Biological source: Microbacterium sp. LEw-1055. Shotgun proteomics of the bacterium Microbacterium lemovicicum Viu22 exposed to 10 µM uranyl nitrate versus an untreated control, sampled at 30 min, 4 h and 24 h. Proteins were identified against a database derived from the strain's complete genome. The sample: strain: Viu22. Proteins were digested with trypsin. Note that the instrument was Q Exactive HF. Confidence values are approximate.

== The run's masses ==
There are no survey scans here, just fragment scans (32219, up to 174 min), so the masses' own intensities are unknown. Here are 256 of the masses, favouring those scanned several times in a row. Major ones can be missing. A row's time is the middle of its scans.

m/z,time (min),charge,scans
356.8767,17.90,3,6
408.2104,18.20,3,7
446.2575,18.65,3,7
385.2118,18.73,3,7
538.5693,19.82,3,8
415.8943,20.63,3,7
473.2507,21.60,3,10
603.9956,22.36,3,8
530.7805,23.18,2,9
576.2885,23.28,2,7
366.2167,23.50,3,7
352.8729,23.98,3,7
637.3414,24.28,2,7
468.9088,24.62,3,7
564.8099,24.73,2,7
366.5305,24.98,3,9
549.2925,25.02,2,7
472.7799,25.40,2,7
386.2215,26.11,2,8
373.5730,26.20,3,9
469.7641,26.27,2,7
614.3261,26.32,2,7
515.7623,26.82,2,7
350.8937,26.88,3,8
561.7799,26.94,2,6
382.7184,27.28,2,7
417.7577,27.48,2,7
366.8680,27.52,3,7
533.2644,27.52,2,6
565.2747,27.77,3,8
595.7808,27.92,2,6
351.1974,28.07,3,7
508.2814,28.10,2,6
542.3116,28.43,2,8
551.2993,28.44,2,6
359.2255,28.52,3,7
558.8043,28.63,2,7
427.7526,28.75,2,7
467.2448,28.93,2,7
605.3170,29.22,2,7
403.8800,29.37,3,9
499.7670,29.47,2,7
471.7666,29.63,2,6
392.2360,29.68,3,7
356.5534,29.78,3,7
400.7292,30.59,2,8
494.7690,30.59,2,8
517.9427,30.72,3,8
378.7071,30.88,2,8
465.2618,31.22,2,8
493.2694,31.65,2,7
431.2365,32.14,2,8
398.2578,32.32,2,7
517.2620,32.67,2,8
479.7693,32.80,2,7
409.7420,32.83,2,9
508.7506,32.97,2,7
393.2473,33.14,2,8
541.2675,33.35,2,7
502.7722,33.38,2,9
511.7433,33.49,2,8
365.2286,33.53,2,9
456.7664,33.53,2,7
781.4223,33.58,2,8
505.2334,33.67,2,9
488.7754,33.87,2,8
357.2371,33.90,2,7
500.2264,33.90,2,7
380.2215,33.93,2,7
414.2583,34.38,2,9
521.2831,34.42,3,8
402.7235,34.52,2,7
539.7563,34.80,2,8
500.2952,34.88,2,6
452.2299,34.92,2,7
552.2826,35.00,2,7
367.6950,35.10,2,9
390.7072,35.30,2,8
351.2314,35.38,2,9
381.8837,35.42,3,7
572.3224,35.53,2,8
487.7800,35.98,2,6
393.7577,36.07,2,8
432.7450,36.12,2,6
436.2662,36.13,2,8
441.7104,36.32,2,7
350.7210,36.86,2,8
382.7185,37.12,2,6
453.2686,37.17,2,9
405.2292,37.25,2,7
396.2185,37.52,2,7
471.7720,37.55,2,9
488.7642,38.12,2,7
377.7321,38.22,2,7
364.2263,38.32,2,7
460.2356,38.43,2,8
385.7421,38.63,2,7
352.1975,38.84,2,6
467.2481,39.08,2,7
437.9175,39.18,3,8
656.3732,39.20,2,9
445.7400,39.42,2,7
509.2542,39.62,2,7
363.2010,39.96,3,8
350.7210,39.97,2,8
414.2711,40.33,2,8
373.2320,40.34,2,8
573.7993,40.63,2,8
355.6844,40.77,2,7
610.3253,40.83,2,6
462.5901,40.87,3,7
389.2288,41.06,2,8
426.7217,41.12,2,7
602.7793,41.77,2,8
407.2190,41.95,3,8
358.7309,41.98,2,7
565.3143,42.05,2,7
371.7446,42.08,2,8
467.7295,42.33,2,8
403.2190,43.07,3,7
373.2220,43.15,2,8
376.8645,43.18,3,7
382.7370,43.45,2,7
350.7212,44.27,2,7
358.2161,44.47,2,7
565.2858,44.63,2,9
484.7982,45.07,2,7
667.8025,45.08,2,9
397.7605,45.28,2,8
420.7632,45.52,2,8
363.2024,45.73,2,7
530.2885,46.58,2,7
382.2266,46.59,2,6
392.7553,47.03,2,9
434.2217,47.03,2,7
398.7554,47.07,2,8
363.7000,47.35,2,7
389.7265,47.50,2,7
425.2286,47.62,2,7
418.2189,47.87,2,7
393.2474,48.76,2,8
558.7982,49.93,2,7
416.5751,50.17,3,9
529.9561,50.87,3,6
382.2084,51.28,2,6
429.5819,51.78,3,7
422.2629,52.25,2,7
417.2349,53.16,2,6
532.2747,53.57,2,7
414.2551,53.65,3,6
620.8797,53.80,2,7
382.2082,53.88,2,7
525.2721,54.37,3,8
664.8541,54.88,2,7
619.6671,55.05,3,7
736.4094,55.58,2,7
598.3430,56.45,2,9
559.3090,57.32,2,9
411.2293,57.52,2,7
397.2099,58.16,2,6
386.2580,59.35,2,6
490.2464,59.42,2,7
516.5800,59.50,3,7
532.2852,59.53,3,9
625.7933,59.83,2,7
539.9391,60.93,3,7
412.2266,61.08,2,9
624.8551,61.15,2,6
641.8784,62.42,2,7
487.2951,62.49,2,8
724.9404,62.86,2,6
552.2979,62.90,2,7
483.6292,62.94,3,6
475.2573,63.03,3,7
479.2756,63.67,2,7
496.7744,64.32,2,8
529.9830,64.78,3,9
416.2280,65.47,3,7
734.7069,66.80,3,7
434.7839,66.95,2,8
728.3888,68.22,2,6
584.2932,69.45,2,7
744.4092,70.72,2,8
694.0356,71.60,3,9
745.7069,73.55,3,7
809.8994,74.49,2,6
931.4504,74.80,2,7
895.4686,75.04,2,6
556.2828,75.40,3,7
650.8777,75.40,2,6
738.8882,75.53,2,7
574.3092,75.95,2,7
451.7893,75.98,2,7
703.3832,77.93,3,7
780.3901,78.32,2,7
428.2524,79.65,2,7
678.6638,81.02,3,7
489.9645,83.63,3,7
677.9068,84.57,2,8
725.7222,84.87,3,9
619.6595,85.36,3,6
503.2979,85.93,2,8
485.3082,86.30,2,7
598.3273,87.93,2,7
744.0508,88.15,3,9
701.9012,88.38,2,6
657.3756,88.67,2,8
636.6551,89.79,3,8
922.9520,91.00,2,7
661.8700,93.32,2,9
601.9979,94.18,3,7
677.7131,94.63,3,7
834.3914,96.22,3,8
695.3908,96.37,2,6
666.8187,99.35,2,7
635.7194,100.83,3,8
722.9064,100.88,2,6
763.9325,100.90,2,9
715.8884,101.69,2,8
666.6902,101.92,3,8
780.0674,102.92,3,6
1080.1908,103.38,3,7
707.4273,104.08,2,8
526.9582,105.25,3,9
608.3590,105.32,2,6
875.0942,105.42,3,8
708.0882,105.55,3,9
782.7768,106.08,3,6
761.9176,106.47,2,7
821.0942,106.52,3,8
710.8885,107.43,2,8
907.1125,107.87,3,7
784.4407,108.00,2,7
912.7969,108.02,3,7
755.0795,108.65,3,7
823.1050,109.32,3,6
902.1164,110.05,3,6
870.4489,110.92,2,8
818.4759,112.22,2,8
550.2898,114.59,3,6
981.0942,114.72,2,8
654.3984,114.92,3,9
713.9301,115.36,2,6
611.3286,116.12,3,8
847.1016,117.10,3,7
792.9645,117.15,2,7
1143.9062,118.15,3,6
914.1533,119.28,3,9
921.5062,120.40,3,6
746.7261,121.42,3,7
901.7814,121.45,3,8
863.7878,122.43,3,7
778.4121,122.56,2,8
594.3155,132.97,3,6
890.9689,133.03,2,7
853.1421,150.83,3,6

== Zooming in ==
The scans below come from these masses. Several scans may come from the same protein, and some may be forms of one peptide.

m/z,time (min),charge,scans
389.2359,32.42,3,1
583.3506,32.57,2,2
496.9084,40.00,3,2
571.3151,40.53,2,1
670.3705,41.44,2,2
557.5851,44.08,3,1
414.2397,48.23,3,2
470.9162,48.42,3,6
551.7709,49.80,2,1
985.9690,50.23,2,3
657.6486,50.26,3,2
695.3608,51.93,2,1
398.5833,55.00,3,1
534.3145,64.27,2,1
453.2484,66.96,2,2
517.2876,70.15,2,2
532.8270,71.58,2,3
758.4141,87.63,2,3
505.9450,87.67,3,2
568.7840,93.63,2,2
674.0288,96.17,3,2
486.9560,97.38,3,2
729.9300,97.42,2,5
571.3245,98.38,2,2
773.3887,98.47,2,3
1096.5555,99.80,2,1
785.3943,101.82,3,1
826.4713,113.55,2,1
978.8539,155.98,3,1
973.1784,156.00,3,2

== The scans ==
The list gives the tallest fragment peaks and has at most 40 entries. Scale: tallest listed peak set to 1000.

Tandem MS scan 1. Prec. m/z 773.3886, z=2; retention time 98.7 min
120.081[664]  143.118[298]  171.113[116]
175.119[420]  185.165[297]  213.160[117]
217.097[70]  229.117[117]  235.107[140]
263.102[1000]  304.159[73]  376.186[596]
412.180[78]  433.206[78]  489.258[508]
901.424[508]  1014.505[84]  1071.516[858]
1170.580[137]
Potential peptides:
  FDLVGIEPADQWR, 0.99
Annotated peaks: y1 at 175.119; y3 at 489.258; y7 at 901.424; y8 at 1014.505; y9 at 1071.516; y10 at 1170.580; b2 at 263.102; b3 at 376.186; a2 at 235.107; internal GI-CO at 143.118; internal GI at 171.113; internal LV-CO at 185.165; internal LV at 213.160; internal DL at 229.117; internal PADQ at 412.180; imm F at 120.081

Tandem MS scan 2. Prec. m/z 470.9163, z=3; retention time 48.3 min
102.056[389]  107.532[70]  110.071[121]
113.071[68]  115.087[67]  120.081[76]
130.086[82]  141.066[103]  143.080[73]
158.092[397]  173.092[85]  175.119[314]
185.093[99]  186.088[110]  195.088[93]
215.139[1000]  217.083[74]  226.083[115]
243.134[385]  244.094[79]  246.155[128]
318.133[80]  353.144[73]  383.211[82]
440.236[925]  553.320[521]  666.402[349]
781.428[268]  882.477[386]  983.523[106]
Potential peptides:
  LENATTDLLGHAR, 0.99
Annotated peaks: y1 at 175.119; y2 at 246.155; y3 at 383.211; y4 at 440.236; y5 at 553.320; y6 at 666.402; y7 at 781.428; y8 at 882.477; y9 at 983.523; b2 at 243.134; y1-NH3 at 158.092; a2 at 215.139; internal AT at 173.092; internal NA at 186.088; internal GH at 195.088; internal TD at 217.083; internal EN-H2O at 226.083; internal EN at 244.094; imm E at 102.056; imm H at 110.071

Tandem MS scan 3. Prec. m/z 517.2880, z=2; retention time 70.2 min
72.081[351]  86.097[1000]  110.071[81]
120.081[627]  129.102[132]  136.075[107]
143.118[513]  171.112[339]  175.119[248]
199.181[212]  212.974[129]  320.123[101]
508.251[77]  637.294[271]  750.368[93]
Potential peptides:
  AVLIEEFGR, 0.99
Annotated peaks: y1 at 175.119; y4 at 508.251; y5 at 637.294; b2 at 171.112; a2 at 143.118; imm V at 72.081; imm L/I at 86.097; imm F at 120.081

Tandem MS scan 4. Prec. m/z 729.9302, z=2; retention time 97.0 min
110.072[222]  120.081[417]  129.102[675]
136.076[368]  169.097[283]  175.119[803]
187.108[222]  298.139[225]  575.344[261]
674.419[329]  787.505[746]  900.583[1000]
Potential peptides:
  VSEATALIVTSLVR, 0.90
Annotated peaks: y1 at 175.119; y5 at 575.344; y6 at 674.419; y7 at 787.505; y8 at 900.583; b2 at 187.108; b2-H2O at 169.097; b3-H2O at 298.139

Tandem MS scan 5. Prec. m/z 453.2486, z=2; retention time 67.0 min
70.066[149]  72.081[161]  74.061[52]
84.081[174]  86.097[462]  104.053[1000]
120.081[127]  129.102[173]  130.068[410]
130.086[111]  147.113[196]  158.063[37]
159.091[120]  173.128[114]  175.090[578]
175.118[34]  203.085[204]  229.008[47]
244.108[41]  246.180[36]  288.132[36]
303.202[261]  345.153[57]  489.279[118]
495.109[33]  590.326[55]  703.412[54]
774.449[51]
Potential peptides:
  MALTWGVK, 0.99
Annotated peaks: y1 at 147.113; y2 at 246.180; y3 at 303.202; y4 at 489.279; y5 at 590.326; y6 at 703.412; y7 at 774.449; b2 at 203.085; y1-H2O at 129.102; y1-NH3 at 130.086; a2 at 175.090; internal WG at 244.108; internal TW at 288.132; internal TWG at 345.153; imm V at 72.081; imm T at 74.061; imm K-NH3 at 84.081; imm L/I at 86.097; imm M at 104.053; imm W at 159.091

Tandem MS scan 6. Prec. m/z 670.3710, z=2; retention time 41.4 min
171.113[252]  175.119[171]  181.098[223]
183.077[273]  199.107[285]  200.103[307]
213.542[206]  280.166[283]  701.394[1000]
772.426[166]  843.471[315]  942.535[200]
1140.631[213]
Potential peptides:
  AQPTVAAPIASASR, 0.90
Annotated peaks: y1 at 175.119; y7 at 701.394; y8 at 772.426; y9 at 843.471; y10 at 942.535; y12 at 1140.631; b2 at 200.103; b2-NH3 at 183.077; internal VA at 171.113; internal PT-H2O at 181.098; internal PT at 199.107

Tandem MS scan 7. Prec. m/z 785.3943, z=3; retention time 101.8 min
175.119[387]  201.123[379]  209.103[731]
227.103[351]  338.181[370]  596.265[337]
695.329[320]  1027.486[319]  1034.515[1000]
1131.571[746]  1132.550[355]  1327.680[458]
Potential peptides:
  VDISDFAAHAPVPPEIVEEYR, 0.90
Annotated peaks: y1 at 175.119; y2 at 338.181; y4 at 596.265; y5 at 695.329; y8 at 1034.515; y9 at 1131.571; y11 at 1327.680; b10 at 1027.486; internal IS at 201.123; internal AH at 209.103; internal PE at 227.103

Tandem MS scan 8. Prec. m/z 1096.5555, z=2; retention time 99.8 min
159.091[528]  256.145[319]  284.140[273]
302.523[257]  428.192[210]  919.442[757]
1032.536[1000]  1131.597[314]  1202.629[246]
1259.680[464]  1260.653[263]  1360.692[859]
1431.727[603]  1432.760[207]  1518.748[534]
Potential peptides:
  GYIGPWSATGAVLGEESATGIR, 0.90
Annotated peaks: y9 at 919.442; y10 at 1032.536; y11 at 1131.597; y12 at 1202.629; y13 at 1259.680; y14 at 1360.692; y15 at 1431.727; y16 at 1518.748; internal PW-CO at 256.145; internal PW at 284.140; internal GPWS at 428.192; imm W at 159.091

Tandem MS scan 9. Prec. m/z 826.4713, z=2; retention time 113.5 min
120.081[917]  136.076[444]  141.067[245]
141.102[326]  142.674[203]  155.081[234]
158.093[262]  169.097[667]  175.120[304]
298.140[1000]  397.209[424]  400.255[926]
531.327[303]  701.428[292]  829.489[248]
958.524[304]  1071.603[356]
Potential peptides:
  AIPAEVLEQAVVGSIR, 0.90
Annotated peaks: y1 at 175.120; y5 at 531.327; y7 at 701.428; y8 at 829.489; y9 at 958.524; y10 at 1071.603; y1-NH3 at 158.093; internal PAE at 298.140; internal PAEV at 397.209

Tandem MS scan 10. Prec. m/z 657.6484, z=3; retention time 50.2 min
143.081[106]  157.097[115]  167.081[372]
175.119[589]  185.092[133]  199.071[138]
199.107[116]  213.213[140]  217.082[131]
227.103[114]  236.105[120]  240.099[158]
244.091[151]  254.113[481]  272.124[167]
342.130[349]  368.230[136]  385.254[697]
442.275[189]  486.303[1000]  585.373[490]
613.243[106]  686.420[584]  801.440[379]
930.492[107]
Potential peptides:
  AAPSSPEDASEQDTVTPLR, 0.90
Annotated peaks: y1 at 175.119; y3 at 385.254; y4 at 486.303; y5 at 585.373; y6 at 686.420; y7 at 801.440; b2 at 143.081; y3-NH3 at 368.230; internal PS-CO at 157.097; internal PS-H2O at 167.081; internal PS at 185.092; internal SE-H2O at 199.071; internal TP at 199.107; internal SE at 217.082; internal PE at 227.103; internal QD at 244.091; internal PSS-H2O at 254.113; internal PSS at 272.124; internal PED at 342.130; internal PSSPED at 613.243

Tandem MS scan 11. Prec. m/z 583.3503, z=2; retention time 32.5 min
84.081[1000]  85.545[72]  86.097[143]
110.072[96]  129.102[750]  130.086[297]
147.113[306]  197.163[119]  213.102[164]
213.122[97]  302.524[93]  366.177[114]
Potential peptides:
  KLIHDIVAEK, 0.60
Annotated peaks: y1 at 147.113; y1-H2O at 129.102; y1-NH3 at 130.086; internal IHD at 366.177; imm K-NH3 at 84.081; imm L/I at 86.097; imm H at 110.072

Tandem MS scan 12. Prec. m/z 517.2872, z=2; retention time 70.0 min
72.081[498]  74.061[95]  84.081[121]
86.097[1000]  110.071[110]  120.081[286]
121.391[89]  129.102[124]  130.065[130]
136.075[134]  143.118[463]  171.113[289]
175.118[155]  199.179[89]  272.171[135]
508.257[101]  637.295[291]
The same precursor as scan 3 and at about the same time. Recurring here: scan 3's b2, y1, y4 and y5.
Potential peptides:
  AVLIEEFGR, 0.98
Annotated peaks: y1 at 175.118; y4 at 508.257; y5 at 637.295; b2 at 171.113; a2 at 143.118; imm V at 72.081; imm L/I at 86.097; imm F at 120.081

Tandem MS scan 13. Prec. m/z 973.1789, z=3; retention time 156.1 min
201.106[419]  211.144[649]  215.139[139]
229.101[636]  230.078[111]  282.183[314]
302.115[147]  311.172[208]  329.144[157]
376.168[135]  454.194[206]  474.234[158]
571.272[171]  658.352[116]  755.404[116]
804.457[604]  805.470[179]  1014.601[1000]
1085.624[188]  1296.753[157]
Potential peptides:
  EINDVIWDYVPMFPIAPLPNVYAIK, 0.60
Annotated peaks: y7 at 804.457; y9 at 1014.601; y10 at 1085.624; b5 at 571.272; b4-H2O at 454.194; a2 at 215.139; internal PIA at 282.183; internal PNV at 311.172; internal NDV at 329.144; internal PMF at 376.168; internal PNVY at 474.234; internal PNVYAI at 658.352

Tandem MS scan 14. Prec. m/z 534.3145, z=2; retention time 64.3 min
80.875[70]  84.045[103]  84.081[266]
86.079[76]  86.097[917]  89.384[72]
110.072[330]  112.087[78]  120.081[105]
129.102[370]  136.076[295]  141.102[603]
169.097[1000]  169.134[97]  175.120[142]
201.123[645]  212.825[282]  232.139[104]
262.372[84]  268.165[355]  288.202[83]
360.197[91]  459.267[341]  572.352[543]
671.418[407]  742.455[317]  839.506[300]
Potential peptides:
  DIPAVIVQGR, 0.99
Annotated peaks: y1 at 175.120; y2 at 232.139; y3 at 360.197; y4 at 459.267; y5 at 572.352; y6 at 671.418; y7 at 742.455; y8 at 839.506; a2 at 201.123; internal PA-CO at 141.102; internal PA at 169.097; internal PAV at 268.165; imm Q-NH3 at 84.045; imm L/I at 86.097; imm R-NH3 at 112.087

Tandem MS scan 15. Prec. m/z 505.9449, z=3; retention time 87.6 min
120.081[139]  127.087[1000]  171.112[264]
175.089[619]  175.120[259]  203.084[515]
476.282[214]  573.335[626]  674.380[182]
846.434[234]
Potential peptides:
  AMVAALLGDTPSTLR, 0.90
Annotated peaks: y1 at 175.120; y4 at 476.282; y5 at 573.335; y6 at 674.380; y8 at 846.434; b2 at 203.084; a2 at 175.089; internal VA at 171.112

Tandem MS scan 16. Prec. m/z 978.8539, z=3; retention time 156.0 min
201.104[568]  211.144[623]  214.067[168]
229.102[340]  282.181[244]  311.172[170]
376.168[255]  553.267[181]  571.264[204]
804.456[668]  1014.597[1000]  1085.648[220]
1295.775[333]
Potential peptides:
  EINDVIWDYVPM[Oxidation]FPIAPLPNVYAIK as its M+1 isotope, 0.55
Annotated peaks: y7 at 804.456; y9 at 1014.597; y10 at 1085.648; y12 at 1295.775; b5 at 571.264; b5-H2O at 553.267; internal PI at 211.144; internal PIA at 282.181; internal PNV at 311.172

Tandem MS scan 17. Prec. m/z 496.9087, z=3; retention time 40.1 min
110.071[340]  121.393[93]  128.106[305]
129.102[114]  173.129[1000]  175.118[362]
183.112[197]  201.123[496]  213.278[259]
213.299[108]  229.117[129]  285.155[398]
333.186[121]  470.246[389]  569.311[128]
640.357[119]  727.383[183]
Potential peptides:
  VTVEDSMSAVHASR, 0.99
Annotated peaks: y1 at 175.118; y3 at 333.186; y4 at 470.246; y5 at 569.311; y6 at 640.357; y7 at 727.383; b2 at 201.123; b2-H2O at 183.112; a2 at 173.129; internal VE at 229.117; imm H at 110.071

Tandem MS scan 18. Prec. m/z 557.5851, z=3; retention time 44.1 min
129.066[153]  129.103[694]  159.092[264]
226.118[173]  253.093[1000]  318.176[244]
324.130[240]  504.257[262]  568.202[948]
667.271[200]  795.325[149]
Potential peptides:
  DHAEDVQAATEWGNK, 0.99
Annotated peaks: y3 at 318.176; y4 at 504.257; b2 at 253.093; b3 at 324.130; b5 at 568.202; b6 at 667.271; b7 at 795.325; y1-H2O at 129.103; imm W at 159.092

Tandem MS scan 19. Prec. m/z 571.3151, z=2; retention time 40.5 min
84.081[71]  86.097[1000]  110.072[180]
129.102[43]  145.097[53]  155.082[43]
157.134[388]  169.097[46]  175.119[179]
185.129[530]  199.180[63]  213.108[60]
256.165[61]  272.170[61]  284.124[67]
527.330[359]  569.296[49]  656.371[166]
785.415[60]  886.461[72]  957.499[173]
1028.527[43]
Potential peptides:
  LAATEEPALAR, 0.99
Annotated peaks: y1 at 175.119; y5 at 527.330; y6 at 656.371; y7 at 785.415; y8 at 886.461; y9 at 957.499; y10 at 1028.527; b2 at 185.129; b3 at 256.165; a2 at 157.134; internal PA at 169.097; imm L/I at 86.097

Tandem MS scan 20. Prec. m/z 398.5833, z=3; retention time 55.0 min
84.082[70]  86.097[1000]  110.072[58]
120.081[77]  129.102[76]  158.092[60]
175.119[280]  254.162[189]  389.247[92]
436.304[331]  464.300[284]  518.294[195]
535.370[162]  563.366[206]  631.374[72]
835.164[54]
Potential peptides:
  RPPLVIETLR, 0.99
Annotated peaks: y1 at 175.119; y3 at 389.247; y4 at 518.294; y5 at 631.374; b2 at 254.162; b4 at 464.300; b5 at 563.366; y1-NH3 at 158.092; a4 at 436.304; a5 at 535.370; imm L/I at 86.097

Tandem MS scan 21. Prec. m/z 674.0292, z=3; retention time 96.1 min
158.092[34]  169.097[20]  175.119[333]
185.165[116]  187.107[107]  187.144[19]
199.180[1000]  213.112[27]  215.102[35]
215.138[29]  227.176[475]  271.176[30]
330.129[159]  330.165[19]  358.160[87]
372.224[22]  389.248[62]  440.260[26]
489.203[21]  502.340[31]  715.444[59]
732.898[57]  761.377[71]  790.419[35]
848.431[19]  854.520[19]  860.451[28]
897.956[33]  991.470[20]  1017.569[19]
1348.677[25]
Potential peptides:
  LLVDDVSDEYRNVITLR, 0.90
Annotated peaks: y1 at 175.119; y3 at 389.248; y4 at 502.340; y6 at 715.444; y12 2+ at 732.898; y13 2+ at 790.419; b2 at 227.176; y1-NH3 at 158.092; y2-NH3 at 271.176; y3-NH3 at 372.224; y7-NH3 at 854.520; y8-NH3 at 1017.569; y11-NH3 at 1348.677; a2 at 199.180; internal VS-H2O at 169.097; internal VS at 187.107; internal IT-CO at 187.144; internal VD at 215.102; internal IT at 215.138; internal VDD at 330.129

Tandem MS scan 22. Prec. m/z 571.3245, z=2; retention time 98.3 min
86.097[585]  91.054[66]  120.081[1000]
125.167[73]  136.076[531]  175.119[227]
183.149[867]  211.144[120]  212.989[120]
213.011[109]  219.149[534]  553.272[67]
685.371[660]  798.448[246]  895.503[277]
Potential peptides:
  FVPISFLYR, 0.99
Annotated peaks: y1 at 175.119; y5 at 685.371; y6 at 798.448; y7 at 895.503; a2 at 219.149; internal PI-CO at 183.149; internal PI at 211.144; imm L/I at 86.097; imm F at 120.081; imm Y at 136.076

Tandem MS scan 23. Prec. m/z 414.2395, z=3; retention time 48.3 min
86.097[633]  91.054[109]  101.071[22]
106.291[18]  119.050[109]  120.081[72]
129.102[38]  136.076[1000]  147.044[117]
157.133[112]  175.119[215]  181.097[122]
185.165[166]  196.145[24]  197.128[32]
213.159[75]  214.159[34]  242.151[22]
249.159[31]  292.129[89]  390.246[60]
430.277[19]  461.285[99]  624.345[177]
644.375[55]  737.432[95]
Potential peptides:
  YQLVIYASKR, 0.99
Source protein: DNA-directed RNA polymerase subunit omega (rpoZ, A0A2K2XNL5, Microbacterium testaceum)
Annotated peaks: y1 at 175.119; y3 at 390.246; y4 at 461.285; y5 at 624.345; y6 at 737.432; b2 at 292.129; internal LV-CO at 185.165; internal LV at 213.159; internal QL at 242.151; imm L/I at 86.097; imm Q at 101.071; imm Y at 136.076

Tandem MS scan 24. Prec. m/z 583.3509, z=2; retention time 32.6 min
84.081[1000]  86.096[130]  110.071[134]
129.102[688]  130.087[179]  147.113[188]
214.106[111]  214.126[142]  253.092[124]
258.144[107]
Potential peptides:
  KLIHDIVAEK, 0.60
Annotated peaks: y1 at 147.113; y1-H2O at 129.102; y1-NH3 at 130.087; y2-H2O at 258.144; imm K-NH3 at 84.081; imm L/I at 86.096; imm H at 110.071

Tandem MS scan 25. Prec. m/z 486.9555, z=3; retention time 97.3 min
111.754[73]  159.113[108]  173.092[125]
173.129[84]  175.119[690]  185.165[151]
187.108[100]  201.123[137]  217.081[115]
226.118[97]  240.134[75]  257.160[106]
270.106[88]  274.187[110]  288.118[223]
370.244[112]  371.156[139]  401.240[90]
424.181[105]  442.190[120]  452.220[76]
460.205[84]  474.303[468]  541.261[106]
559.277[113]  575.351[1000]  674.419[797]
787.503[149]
Same neutral mass as scan 4, at another charge and at about the same time. Shared peaks include that scan's b2, y1, y5, y6 and y7.
Potential peptides:
  VSEATALIVTSLVR, 0.99
Annotated peaks: y1 at 175.119; y2 at 274.187; y4 at 474.303; y5 at 575.351; y6 at 674.419; y7 at 787.503; b2 at 187.108; b6 at 559.277; y2-NH3 at 257.160; y3-NH3 at 370.244; b6-H2O at 541.261; a2 at 159.113; internal AT at 173.092; internal VT-CO at 173.129; internal VT at 201.123; internal SE at 217.081; internal SEA-H2O at 270.106; internal SEA at 288.118; internal IVTS at 401.240

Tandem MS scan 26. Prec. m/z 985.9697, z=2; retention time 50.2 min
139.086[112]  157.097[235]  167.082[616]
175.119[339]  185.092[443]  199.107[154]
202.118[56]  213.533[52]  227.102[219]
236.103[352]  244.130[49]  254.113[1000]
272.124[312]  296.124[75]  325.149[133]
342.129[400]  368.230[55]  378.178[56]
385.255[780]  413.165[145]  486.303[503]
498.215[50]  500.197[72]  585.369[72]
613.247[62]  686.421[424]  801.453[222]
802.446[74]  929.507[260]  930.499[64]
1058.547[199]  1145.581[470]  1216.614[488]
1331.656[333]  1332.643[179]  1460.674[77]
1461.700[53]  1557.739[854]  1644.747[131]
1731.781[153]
The same neutral mass as scan 10, in a different charge state and at about the same time. Recurring here: that scan's y1, y3, y4, y5, y6 and y7.
Potential peptides:
  AAPSSPEDASEQDTVTPLR, 0.99
Annotated peaks: y1 at 175.119; y3 at 385.255; y4 at 486.303; y5 at 585.369; y6 at 686.421; y7 at 801.453; y8 at 929.507; y9 at 1058.547; y10 at 1145.581; y11 at 1216.614; y12 at 1331.656; y13 at 1460.674; y14 at 1557.739; y15 at 1644.747; y16 at 1731.781; y3-NH3 at 368.230; internal PS-CO at 157.097; internal PS-H2O at 167.082; internal PS at 185.092; internal TP at 199.107; internal PE at 227.102; internal PSS-H2O at 254.113; internal PSS at 272.124; internal PED at 342.129; internal PEDA at 413.165; internal PSSPE at 498.215; internal PEDAS at 500.197; internal PSSPED at 613.247

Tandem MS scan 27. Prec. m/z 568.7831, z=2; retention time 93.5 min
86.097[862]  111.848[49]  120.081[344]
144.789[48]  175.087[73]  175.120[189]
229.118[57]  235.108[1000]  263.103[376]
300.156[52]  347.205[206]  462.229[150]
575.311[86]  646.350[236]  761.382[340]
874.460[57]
Potential peptides:
  DFLDALDTAR, 0.99
Annotated peaks: y1 at 175.120; y3 at 347.205; y4 at 462.229; y5 at 575.311; y6 at 646.350; y7 at 761.382; y8 at 874.460; b2 at 263.103; a2 at 235.108; internal LD at 229.118; internal LDA at 300.156; imm L/I at 86.097; imm F at 120.081

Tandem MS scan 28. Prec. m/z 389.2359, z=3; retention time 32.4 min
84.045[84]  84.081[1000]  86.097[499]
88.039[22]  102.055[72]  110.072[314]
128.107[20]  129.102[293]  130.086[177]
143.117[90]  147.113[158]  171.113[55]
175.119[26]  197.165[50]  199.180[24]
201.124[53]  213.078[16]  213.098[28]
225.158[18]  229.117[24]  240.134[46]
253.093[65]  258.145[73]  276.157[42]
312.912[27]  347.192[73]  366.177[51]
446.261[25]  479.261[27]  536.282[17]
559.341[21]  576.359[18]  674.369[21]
Potential peptides:
  KLIHDIVAEK, 0.99
Annotated peaks: y1 at 147.113; y2 at 276.157; y3 at 347.192; y4 at 446.261; y5 at 559.341; y6 at 674.369; y1-H2O at 129.102; y1-NH3 at 130.086; y2-H2O at 258.145; b2-NH3 at 225.158; internal VA-CO at 143.117; internal VA at 171.113; internal DI-CO at 201.124; internal DI at 229.117; internal HD at 253.093; internal IHD at 366.177; internal LIHD at 479.261; imm E-H2O at 84.045; imm K-NH3 at 84.081; imm L/I at 86.097; imm D at 88.039; imm E at 102.055; imm H at 110.072

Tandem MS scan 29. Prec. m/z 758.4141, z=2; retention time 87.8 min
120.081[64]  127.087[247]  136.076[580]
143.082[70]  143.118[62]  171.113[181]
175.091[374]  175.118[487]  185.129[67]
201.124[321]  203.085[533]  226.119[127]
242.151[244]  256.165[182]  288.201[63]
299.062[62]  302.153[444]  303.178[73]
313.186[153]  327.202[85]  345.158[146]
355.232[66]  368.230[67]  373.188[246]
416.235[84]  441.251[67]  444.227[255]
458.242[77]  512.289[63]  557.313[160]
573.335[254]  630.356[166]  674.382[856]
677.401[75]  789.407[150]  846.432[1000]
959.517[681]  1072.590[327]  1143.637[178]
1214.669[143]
The same neutral mass as scan 15, in a different charge state and at about the same time. Shared peaks include that scan's b2, y1, y5, y6 and y8.
Potential peptides:
  AMVAALLGDTPSTLR, 0.99
Annotated peaks: y1 at 175.118; y2 at 288.201; y5 at 573.335; y6 at 674.382; y7 at 789.407; y8 at 846.432; y9 at 959.517; y10 at 1072.590; y11 at 1143.637; y12 at 1214.669; b2 at 203.085; b3 at 302.153; b4 at 373.188; b5 at 444.227; b6 at 557.313; a2 at 175.091; a5 at 416.235; internal AA at 143.082; internal VA-CO at 143.118; internal VA at 171.113; internal AL at 185.129; internal VAA at 242.151; internal AAL at 256.165; internal VAAL at 355.232

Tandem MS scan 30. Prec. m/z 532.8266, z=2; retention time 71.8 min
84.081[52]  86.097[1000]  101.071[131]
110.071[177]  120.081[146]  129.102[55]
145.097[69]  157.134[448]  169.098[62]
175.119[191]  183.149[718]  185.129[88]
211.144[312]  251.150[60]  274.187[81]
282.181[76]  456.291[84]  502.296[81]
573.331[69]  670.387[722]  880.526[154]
Potential peptides:
  ALPLPAVEVR, 0.99
Annotated peaks: y1 at 175.119; y2 at 274.187; y4 at 502.296; y5 at 573.331; y6 at 670.387; y8 at 880.526; b2 at 185.129; b3 at 282.181; a2 at 157.134; internal PA at 169.098; internal LP-CO at 183.149; internal LP at 211.144; imm L/I at 86.097

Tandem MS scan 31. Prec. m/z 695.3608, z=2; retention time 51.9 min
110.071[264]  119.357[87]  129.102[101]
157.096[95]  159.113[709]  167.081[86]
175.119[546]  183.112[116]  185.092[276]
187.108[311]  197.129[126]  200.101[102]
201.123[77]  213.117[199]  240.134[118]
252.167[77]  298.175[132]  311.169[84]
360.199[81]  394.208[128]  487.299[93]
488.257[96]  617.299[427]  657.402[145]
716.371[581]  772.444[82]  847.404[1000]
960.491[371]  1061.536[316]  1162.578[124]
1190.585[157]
Potential peptides:
  AGVTTIMVEQNAR, 0.99
Source protein: ABC transporter ATP-binding protein (F6W70_14180, A0AAD3X1I4, Microbacterium maritypicum)
Annotated peaks: y1 at 175.119; y3 at 360.199; y4 at 488.257; y5 at 617.299; y6 at 716.371; y7 at 847.404; y8 at 960.491; y9 at 1061.536; y10 at 1162.578; b4-H2O at 311.169; internal GV-CO at 129.102; internal GV at 157.096; internal VT-H2O at 183.112; internal VT at 201.123

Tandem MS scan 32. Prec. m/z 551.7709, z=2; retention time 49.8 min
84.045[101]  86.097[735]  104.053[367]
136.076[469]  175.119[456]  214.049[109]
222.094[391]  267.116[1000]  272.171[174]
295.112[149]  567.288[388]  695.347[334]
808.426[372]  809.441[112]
Potential peptides:
  MYLQYAASR, 0.99
Annotated peaks: y1 at 175.119; y5 at 567.288; y6 at 695.347; y7 at 808.426; b2 at 295.112; a2 at 267.116; imm Q-NH3 at 84.045; imm L/I at 86.097; imm M at 104.053; imm Y at 136.076

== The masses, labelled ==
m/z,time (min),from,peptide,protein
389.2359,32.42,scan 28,KLIHDIVAEK,-
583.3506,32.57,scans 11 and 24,KLIHDIVAEK (uncertain),-
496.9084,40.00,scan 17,VTVEDSMSAVHASR,-
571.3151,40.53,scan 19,LAATEEPALAR,-
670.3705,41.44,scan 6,AQPTVAAPIASASR,-
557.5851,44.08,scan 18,DHAEDVQAATEWGNK,-
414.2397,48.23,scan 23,YQLVIYASKR,rpoZ
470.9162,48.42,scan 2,LENATTDLLGHAR,-
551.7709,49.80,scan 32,MYLQYAASR,-
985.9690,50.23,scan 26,AAPSSPEDASEQDTVTPLR,-
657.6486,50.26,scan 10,AAPSSPEDASEQDTVTPLR,-
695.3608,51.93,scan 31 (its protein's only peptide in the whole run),AGVTTIMVEQNAR,ABC transporter ATP-binding protein (A0AAD3X1I4) (rests on one peptide)
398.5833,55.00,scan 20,RPPLVIETLR,-
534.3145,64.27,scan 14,DIPAVIVQGR,-
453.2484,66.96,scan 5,MALTWGVK,-
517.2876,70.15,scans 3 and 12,AVLIEEFGR,-
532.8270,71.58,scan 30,ALPLPAVEVR,-
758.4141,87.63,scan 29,AMVAALLGDTPSTLR,-
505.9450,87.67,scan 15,AMVAALLGDTPSTLR,-
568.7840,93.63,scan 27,DFLDALDTAR,-
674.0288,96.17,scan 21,LLVDDVSDEYRNVITLR,-
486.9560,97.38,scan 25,VSEATALIVTSLVR,-
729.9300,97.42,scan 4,VSEATALIVTSLVR,-
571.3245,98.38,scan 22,FVPISFLYR,-
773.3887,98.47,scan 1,FDLVGIEPADQWR,-
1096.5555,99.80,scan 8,GYIGPWSATGAVLGEESATGIR,-
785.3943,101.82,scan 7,VDISDFAAHAPVPPEIVEEYR,-
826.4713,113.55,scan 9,AIPAEVLEQAVVGSIR,-
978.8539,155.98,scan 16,EINDVIWDYVPM[Oxidation]FPIAPLPNVYAIK as its M+1 isotope (uncertain),-
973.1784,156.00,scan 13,EINDVIWDYVPMFPIAPLPNVYAIK (uncertain),-